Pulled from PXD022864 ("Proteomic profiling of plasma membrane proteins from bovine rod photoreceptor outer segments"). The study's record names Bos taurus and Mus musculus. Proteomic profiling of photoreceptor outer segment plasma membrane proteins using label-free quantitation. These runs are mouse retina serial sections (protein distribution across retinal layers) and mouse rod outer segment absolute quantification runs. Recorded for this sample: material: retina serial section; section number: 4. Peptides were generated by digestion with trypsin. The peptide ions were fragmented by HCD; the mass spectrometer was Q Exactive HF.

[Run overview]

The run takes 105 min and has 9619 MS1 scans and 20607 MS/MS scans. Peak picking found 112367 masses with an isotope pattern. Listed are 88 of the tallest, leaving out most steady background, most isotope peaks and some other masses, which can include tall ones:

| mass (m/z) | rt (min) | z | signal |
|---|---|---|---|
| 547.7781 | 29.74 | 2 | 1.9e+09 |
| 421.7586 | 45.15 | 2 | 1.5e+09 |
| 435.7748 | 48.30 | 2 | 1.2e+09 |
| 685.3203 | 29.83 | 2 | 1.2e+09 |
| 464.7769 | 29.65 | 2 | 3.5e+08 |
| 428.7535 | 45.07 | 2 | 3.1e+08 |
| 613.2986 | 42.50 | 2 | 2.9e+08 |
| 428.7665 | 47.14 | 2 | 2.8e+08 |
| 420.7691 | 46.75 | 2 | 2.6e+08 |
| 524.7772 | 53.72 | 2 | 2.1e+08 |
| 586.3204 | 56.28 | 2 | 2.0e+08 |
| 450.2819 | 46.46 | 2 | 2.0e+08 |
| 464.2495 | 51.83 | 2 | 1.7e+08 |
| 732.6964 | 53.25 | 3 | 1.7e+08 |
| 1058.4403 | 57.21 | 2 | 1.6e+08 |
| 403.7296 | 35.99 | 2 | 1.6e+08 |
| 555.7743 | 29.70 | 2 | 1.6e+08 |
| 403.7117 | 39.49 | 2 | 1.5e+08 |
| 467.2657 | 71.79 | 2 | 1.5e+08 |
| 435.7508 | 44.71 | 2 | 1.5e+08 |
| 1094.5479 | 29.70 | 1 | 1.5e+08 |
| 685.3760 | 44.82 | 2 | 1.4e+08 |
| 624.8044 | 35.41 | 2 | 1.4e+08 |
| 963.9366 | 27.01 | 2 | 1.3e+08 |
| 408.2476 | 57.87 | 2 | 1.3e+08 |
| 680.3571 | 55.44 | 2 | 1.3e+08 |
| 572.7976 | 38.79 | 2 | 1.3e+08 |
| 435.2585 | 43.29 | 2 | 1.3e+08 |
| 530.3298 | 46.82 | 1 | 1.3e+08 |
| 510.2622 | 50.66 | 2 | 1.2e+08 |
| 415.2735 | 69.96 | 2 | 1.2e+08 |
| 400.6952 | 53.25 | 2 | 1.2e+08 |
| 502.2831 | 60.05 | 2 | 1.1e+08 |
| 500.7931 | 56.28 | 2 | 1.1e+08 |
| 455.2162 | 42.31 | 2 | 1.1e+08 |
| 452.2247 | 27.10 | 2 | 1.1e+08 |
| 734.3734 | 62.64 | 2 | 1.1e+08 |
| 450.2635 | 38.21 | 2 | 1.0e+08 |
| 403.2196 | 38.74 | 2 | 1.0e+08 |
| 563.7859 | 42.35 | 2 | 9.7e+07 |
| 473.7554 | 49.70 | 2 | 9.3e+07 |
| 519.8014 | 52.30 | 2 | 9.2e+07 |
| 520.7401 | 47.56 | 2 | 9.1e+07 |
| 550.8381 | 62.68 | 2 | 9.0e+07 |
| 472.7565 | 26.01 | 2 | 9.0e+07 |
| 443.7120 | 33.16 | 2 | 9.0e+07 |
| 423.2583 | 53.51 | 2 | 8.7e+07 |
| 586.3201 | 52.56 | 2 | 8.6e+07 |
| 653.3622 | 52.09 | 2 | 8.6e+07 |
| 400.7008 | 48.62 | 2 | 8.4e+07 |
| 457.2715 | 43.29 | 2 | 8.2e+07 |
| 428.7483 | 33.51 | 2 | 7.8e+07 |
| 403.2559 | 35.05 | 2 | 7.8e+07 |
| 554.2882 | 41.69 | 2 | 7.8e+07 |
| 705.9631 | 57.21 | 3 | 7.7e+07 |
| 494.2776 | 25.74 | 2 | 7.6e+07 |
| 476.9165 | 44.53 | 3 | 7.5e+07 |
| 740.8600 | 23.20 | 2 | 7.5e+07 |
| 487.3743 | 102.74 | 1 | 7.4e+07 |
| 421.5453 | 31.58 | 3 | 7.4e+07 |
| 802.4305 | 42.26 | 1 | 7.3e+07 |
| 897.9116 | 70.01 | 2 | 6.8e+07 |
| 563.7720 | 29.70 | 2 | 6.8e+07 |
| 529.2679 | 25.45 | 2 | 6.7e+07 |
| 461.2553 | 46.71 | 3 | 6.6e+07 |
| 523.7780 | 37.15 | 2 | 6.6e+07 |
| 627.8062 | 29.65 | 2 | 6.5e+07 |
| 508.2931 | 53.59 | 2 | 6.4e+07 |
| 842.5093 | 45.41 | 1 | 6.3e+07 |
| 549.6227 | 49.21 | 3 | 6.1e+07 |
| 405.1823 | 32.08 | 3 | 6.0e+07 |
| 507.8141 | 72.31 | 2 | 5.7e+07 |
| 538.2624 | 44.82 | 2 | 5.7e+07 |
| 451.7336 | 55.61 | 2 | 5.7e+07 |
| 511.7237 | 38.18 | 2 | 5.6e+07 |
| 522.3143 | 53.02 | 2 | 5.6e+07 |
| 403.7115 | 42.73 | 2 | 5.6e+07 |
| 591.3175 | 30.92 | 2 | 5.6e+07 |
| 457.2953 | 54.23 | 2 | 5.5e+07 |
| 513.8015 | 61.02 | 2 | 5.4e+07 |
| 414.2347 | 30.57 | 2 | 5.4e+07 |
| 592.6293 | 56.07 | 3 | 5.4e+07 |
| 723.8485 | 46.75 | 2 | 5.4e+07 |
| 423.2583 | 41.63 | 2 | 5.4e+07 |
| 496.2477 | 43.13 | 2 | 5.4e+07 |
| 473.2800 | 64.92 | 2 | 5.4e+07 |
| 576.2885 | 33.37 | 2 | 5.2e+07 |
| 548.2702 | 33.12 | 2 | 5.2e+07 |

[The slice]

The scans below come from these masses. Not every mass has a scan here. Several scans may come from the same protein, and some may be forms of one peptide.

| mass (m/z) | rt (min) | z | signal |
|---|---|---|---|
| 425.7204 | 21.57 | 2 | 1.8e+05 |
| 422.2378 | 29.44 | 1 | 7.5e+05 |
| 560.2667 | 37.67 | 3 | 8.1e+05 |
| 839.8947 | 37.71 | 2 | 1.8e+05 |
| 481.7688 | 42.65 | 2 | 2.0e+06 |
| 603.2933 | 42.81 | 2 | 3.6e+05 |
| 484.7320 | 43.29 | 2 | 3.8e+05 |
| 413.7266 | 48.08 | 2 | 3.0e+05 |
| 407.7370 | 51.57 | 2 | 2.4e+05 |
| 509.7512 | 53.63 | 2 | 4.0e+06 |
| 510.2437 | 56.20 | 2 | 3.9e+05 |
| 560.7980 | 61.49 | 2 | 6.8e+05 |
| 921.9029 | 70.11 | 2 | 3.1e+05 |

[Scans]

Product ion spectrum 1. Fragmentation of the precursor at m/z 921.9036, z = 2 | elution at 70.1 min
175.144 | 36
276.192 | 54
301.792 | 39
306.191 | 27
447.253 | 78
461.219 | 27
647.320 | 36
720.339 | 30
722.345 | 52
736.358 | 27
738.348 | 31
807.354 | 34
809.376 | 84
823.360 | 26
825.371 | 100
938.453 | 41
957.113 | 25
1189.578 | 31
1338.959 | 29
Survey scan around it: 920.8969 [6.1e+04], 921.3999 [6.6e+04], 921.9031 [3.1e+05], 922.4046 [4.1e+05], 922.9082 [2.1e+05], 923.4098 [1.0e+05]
Ion assignments: none made
Plausible peptides: none found

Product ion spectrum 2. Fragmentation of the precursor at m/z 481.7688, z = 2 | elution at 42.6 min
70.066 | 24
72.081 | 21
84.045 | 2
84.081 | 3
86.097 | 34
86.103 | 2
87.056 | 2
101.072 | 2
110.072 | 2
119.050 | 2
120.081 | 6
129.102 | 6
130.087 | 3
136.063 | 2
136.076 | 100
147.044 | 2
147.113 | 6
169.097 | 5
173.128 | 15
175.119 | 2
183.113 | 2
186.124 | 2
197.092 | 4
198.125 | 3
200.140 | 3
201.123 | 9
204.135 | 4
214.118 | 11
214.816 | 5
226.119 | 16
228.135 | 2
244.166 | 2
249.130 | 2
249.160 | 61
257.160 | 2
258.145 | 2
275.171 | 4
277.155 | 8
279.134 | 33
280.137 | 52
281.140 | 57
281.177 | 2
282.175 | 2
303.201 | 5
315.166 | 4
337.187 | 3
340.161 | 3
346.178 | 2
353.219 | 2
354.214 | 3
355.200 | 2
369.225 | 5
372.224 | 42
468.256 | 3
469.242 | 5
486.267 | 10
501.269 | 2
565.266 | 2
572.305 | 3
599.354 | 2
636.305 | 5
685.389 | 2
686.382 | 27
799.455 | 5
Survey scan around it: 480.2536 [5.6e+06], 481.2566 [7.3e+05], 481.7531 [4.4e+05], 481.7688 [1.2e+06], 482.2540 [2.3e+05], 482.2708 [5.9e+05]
Ion assignments:
147.113 → y1+
275.171 → y2+
372.224 → y3+
486.267 → y4+
599.354 → y5+
686.382 → y6+
277.155 → b2+
129.102 → y1-H2O+
130.087 → y1-NH3+
257.160 → y2-H2O+
258.145 → y2-NH3+
354.214 → y3-H2O+
355.200 → y3-NH3+
468.256 → y4-H2O+
469.242 → y4-NH3+
346.178 → b3-H2O+
249.160 → a2+
173.128 → int(LS-CO)
183.113 → int(LS-H2O)
198.125 → int(PQ-CO)
200.140 → int(IN-CO)
201.123 → int(LS)
226.119 → int(PQ)
228.135 → int(IN)
315.166 → int(SIN)
340.161 → int(NPQ)
70.066 → immonium P
84.045 → immonium Q-NH3
84.081 → immonium K-NH3
86.097 → immonium L/I
87.056 → immonium N
101.072 → immonium Q
136.076 → immonium Y
Plausible peptides:
#1 YLSINPQK [secure, 99%]

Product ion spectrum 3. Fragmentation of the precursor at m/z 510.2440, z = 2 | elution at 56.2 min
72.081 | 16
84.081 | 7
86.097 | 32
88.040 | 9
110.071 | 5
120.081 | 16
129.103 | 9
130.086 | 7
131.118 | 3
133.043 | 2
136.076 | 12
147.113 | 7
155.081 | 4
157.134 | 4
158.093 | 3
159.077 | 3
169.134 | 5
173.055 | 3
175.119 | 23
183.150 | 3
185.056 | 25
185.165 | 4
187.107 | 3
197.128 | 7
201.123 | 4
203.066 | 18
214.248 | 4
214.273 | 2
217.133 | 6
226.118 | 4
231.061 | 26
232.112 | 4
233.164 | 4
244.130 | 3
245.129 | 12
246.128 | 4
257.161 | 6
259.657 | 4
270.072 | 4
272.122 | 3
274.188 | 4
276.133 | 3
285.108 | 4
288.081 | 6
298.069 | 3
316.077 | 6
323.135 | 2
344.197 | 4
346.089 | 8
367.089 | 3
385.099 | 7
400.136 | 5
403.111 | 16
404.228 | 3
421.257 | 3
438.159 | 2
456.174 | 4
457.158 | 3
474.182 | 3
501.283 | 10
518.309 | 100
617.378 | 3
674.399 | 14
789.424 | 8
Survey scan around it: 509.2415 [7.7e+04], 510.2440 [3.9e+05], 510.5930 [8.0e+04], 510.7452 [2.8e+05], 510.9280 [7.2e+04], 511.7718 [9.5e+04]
Ion assignments:
175.119 → y1+
274.188 → y2+
421.257 → y3+
518.309 → y4+
259.657 → y4++
617.378 → y5+
674.399 → y6+
789.424 → y7+
231.061 → b2+
346.089 → b3+
403.111 → b4+
158.093 → y1-NH3+
257.161 → y2-NH3+
404.228 → y3-NH3+
501.283 → y4-NH3+
385.099 → b4-H2O+
88.040 → a1+
203.066 → a2+
169.134 → int(VP-CO)
173.055 → int(N[+0.9840]G)
197.128 → int(VP)
217.133 → int(PF-CO)
245.129 → int(PF)
272.122 → int(N[+0.9840]GV)
288.081 → int(DN[+0.9840]G)
344.197 → int(VPF)
72.081 → immonium V
120.081 → immonium F
Plausible peptides:
#1 DDN[+0.9840]GVPFVR [secure, 99%]

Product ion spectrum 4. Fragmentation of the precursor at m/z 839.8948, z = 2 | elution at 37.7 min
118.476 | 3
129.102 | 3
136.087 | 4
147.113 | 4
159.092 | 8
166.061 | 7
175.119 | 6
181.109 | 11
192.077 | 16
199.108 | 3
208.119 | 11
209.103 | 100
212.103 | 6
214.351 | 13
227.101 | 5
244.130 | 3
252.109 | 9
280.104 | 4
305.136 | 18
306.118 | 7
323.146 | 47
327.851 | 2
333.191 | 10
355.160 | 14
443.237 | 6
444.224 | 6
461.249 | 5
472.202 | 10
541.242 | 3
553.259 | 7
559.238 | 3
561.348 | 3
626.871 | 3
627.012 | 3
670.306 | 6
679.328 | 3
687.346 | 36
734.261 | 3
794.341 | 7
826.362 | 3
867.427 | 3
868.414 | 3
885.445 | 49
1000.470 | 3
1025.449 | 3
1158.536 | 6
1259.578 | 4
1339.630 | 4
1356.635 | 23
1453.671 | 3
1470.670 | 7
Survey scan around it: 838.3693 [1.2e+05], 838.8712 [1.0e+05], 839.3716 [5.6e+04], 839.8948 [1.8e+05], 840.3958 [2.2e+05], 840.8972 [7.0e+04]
Ion assignments:
147.113 → y1+
333.191 → y2+
461.249 → y3+
687.346 → y5+
885.445 → y7+
1000.470 → y8+
1158.536 → y10+
1259.578 → y11+
1356.635 → y12+
1470.670 → y13+
209.103 → b2+
323.146 → b3+
794.341 → b8+
129.102 → y1-H2O+
443.237 → y3-H2O+
444.224 → y3-NH3+
867.427 → y7-H2O+
868.414 → y7-NH3+
1339.630 → y12-NH3+
670.306 → y12-NH3++
1453.671 → y13-NH3+
305.136 → b3-H2O+
306.118 → b3-NH3+
181.109 → a2+
199.108 → int(PT)
212.103 → int(NP)
227.101 → int(PE)
252.109 → int(HN)
355.160 → int(PEQ)
472.202 → int(PTGTD)
541.242 → int(PEQW)
553.259 → int(PTPEQ)
159.092 → immonium W
Plausible peptides:
#1 AHNPTGTDPTPEQWK [secure, 99%]

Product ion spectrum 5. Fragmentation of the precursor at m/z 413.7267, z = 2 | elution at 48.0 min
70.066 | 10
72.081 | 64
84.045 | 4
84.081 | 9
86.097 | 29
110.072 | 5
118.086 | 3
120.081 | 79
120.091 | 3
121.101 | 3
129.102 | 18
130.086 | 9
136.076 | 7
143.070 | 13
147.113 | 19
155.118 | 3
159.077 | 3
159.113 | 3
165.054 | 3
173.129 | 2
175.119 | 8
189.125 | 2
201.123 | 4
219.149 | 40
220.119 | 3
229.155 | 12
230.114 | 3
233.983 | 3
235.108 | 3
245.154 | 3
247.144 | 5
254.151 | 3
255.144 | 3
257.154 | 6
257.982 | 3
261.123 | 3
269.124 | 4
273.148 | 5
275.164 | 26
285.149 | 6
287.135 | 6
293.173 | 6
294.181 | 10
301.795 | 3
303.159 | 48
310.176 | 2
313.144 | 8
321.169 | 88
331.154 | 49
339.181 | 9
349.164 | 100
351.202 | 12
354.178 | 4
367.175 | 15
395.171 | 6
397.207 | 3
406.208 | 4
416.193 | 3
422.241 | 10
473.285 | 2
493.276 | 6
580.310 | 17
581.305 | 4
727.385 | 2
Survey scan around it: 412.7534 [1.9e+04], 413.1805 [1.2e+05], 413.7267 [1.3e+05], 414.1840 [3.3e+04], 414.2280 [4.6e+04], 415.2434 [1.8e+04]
Ion assignments:
147.113 → y1+
294.181 → y2+
351.202 → y3+
422.241 → y4+
493.276 → y5+
580.310 → y6+
727.385 → y7+
247.144 → b2+
129.102 → y1-H2O+
130.086 → y1-NH3+
219.149 → a2+
230.114 → int(SAA)
287.135 → int(SAAG)
72.081 → immonium V
84.081 → immonium K-NH3
120.081 → immonium F
Plausible peptides:
#1 VFSAAGFK [secure, 98%]

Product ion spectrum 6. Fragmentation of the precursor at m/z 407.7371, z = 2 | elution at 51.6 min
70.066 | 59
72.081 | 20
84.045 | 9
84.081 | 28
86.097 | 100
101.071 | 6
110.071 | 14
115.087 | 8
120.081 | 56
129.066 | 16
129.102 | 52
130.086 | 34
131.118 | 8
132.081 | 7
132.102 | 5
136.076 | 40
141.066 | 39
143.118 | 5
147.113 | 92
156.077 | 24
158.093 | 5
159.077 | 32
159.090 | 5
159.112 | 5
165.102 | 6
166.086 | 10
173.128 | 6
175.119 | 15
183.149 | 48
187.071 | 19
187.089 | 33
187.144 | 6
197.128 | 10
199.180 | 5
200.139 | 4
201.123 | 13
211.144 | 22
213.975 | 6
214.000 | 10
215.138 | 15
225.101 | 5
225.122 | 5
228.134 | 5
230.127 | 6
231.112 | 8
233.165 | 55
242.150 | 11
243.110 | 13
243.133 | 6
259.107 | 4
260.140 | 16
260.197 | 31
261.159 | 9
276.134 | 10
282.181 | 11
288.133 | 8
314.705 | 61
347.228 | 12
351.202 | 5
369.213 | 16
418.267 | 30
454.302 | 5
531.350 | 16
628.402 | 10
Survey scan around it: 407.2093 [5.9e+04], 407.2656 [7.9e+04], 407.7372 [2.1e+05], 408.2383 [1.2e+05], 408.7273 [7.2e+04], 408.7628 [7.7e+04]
Ion assignments:
147.113 → y1+
260.197 → y2+
347.228 → y3+
418.267 → y4+
531.350 → y5+
628.402 → y6+
314.705 → y6++
187.071 → b2+
129.102 → y1-H2O+
130.086 → y1-NH3+
201.123 → y4-NH3++
159.077 → a2+
183.149 → int(PL-CO)
211.144 → int(PL)
282.181 → int(PLA)
369.213 → int(PLAS)
70.066 → immonium P
84.081 → immonium K-NH3
86.097 → immonium L/I
Plausible peptides:
#1 ADPLASLK [secure, 99%]

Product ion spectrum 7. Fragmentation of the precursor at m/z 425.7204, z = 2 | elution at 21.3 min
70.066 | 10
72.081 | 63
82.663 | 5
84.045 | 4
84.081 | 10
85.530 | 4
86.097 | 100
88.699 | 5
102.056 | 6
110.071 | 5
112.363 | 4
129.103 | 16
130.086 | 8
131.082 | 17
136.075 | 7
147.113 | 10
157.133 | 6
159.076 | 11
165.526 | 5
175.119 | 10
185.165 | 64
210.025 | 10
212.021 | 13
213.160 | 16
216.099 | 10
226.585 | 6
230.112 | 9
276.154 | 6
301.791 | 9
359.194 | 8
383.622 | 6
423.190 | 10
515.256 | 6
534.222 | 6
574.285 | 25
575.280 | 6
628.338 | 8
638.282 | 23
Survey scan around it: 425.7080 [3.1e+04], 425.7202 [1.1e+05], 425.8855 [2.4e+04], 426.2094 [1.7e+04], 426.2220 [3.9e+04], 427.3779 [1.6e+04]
Ion assignments:
147.113 → y1+
276.154 → y2+
423.190 → y3+
638.282 → y5+
213.160 → b2+
575.280 → b5+
129.103 → y1-H2O+
130.086 → y1-NH3+
359.194 → y3-CH4SO+
534.222 → y4-NH3+
574.285 → y5-CH4SO+
185.165 → a2+
216.099 → int(SQ)
72.081 → immonium V
84.045 → immonium E-H2O
84.081 → immonium K-NH3
86.097 → immonium L/I
102.056 → immonium E
Plausible peptides:
#1 VLSQM[+15.9949]EK [secure, 98%]

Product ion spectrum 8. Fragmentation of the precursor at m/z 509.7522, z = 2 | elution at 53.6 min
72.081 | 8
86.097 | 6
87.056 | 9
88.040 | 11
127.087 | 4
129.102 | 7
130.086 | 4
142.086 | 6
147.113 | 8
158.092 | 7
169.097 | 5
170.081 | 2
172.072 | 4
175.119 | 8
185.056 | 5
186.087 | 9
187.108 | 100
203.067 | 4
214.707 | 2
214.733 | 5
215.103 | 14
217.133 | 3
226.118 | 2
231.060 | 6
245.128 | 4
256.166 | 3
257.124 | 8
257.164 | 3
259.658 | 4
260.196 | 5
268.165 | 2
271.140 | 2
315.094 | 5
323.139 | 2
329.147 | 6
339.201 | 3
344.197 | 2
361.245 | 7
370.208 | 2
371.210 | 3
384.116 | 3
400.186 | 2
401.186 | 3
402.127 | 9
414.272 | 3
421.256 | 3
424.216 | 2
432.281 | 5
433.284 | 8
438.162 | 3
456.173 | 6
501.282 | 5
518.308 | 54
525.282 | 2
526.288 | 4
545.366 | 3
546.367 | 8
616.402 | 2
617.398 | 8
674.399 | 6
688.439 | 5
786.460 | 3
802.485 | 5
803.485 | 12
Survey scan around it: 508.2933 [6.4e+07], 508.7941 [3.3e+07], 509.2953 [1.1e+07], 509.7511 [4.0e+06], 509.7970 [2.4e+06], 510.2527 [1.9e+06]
Compared with scan 3, the neutral mass is about 0.98 Da lighter. Shared peaks include that scan's b2+, y1+, y3+, y4+, y4++ and y6+. Moved by the same mass: that scan's b4+ to 402.127.
Ion assignments:
175.119 → y1+
421.256 → y3+
518.308 → y4+
259.658 → y4++
674.399 → y6+
231.060 → b2+
402.127 → b4+
158.092 → y1-NH3+
257.164 → y2-NH3+
501.282 → y4-NH3+
384.116 → b4-H2O+
88.040 → a1+
203.067 → a2+
271.140 → int(NGV)
344.197 → int(VPF)
72.081 → immonium V
87.056 → immonium N
Plausible peptides:
#1 DDNGVPFVR [secure, 99%]

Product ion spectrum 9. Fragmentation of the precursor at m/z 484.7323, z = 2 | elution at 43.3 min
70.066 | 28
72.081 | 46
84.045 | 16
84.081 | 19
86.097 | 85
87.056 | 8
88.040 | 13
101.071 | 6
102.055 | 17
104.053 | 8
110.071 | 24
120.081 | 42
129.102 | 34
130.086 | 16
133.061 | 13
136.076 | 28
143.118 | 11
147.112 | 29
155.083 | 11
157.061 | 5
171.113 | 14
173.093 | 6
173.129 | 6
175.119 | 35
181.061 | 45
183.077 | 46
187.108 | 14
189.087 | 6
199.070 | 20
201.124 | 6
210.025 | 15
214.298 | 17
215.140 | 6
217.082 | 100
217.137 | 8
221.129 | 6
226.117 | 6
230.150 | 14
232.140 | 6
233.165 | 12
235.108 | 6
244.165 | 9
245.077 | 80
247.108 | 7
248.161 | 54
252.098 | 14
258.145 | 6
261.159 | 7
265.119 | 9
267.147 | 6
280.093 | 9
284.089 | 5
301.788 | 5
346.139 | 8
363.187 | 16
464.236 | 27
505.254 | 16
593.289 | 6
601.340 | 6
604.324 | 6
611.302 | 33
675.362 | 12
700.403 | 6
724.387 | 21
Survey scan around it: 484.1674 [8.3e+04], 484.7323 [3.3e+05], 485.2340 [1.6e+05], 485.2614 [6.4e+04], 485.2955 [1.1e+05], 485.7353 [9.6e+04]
Ion assignments:
147.112 → y1+
248.161 → y2+
363.187 → y3+
464.236 → y4+
611.302 → y5+
724.387 → y6+
245.077 → b2+
129.102 → y1-H2O+
130.086 → y1-NH3+
230.150 → y2-H2O+
593.289 → y5-H2O+
88.040 → a1+
217.082 → a2+
233.165 → int(LF-CO)
261.159 → int(LF)
84.045 → immonium E-H2O
84.081 → immonium K-NH3
86.097 → immonium L/I
102.055 → immonium E
120.081 → immonium F
Plausible peptides:
#1 DELFTDTK [secure, 99%]

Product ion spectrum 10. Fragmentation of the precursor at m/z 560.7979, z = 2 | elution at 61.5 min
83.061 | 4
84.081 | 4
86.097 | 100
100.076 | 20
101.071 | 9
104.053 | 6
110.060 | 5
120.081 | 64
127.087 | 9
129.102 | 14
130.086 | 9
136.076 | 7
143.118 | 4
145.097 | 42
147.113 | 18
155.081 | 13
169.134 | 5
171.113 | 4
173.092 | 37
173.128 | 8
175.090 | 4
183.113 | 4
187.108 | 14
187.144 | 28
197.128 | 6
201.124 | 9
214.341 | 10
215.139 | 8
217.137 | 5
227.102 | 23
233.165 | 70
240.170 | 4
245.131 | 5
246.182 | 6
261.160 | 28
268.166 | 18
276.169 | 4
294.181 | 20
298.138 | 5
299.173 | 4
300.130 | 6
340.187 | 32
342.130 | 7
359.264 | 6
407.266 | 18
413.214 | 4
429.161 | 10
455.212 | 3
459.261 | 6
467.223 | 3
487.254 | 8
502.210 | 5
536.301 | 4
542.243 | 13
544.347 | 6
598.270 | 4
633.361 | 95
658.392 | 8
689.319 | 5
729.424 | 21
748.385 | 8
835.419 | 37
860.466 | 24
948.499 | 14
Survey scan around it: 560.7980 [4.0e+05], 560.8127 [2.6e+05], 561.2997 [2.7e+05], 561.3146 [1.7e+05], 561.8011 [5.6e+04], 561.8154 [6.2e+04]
Ion assignments:
147.113 → y1+
294.181 → y2+
407.266 → y3+
633.361 → y5+
748.385 → y6+
835.419 → y7+
948.499 → y8+
173.092 → b2+
129.102 → y1-H2O+
130.086 → y1-NH3+
276.169 → y2-H2O+
155.081 → b2-H2O+
268.166 → b3-H2O+
145.097 → a2+
173.128 → int(LS-CO)
183.113 → int(LS-H2O)
187.144 → int(TL-CO)
197.128 → int(TL-H2O)
201.124 → int(LS)
215.139 → int(TL)
227.102 → int(PE)
233.165 → int(LF-CO)
261.160 → int(LF)
340.187 → int(PEL)
342.130 → int(DPE)
429.161 → int(SDPE)
455.212 → int(DPEL)
487.254 → int(PELF)
84.081 → immonium K-NH3
86.097 → immonium L/I
120.081 → immonium F
Plausible peptides:
#1 ATLSDPELFK [secure, 99%]

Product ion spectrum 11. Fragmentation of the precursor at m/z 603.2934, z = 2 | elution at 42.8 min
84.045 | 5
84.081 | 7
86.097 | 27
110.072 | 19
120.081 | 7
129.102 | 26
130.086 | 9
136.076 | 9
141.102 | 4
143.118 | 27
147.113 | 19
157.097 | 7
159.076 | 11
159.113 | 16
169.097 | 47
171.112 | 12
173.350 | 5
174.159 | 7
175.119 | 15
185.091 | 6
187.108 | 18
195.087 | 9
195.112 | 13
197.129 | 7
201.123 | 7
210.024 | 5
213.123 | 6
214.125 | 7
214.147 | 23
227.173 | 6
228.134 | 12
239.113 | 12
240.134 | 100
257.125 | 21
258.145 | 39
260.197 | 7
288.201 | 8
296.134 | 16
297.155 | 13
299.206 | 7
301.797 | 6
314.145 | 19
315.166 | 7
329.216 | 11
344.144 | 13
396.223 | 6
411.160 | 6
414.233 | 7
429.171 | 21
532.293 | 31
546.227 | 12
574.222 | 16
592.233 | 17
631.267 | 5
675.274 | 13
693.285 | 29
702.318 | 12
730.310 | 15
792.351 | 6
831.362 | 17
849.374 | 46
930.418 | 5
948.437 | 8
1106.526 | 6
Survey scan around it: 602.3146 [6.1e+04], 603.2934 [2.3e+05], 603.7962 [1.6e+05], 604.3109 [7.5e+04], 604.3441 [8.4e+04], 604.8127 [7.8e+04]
Ion assignments:
948.437 → y8+
1106.526 → y10+
171.112 → b2+
258.145 → b3+
702.318 → b7+
831.362 → b8+
930.418 → y8-H2O+
240.134 → b3-H2O+
143.118 → a2+
84.045 → immonium E-H2O
86.097 → immonium L/I
136.076 → immonium Y
Plausible peptides:
#1 VASLEDSEGYK[+8.0142] [uncertain, 55%]
#2 VGSVLQEGC[+57.0215]EK [outside chance, 5%]
#3 other [uncertain, 40%]

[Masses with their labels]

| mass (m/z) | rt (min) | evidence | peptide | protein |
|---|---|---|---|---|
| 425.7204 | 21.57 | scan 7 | VLSQM[+15.9949]EK | Got1 |
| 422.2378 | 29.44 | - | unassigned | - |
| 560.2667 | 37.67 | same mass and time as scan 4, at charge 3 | AHNPTGTDPTPEQWK | Got1 |
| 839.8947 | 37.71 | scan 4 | AHNPTGTDPTPEQWK | Got1 |
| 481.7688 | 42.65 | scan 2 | YLSINPQK | Actr1a (or a close relative) |
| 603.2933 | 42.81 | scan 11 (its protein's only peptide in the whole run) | VASLEDSEGYK[+8.0142] (uncertain) | CKAP4, if the peptide is right (rests on one peptide) |
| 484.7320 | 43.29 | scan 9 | DELFTDTK | Cpt2 |
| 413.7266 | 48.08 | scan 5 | VFSAAGFK | Got1 |
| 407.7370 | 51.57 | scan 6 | ADPLASLK | Rp1 |
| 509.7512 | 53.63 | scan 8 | DDNGVPFVR | Aldoc |
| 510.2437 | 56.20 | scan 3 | DDN[+0.9840]GVPFVR | Aldoc |
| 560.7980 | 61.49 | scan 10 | ATLSDPELFK | Got1 |
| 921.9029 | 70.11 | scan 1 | unassigned | - |

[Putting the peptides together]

- Scans 4, 5, 7 and 10: 4 peptides of Aspartate aminotransferase, cytoplasmic (Got1, P05201). These scans cover residues 147-154, 193-207, 284-290 and 309-318 of its 413 residues.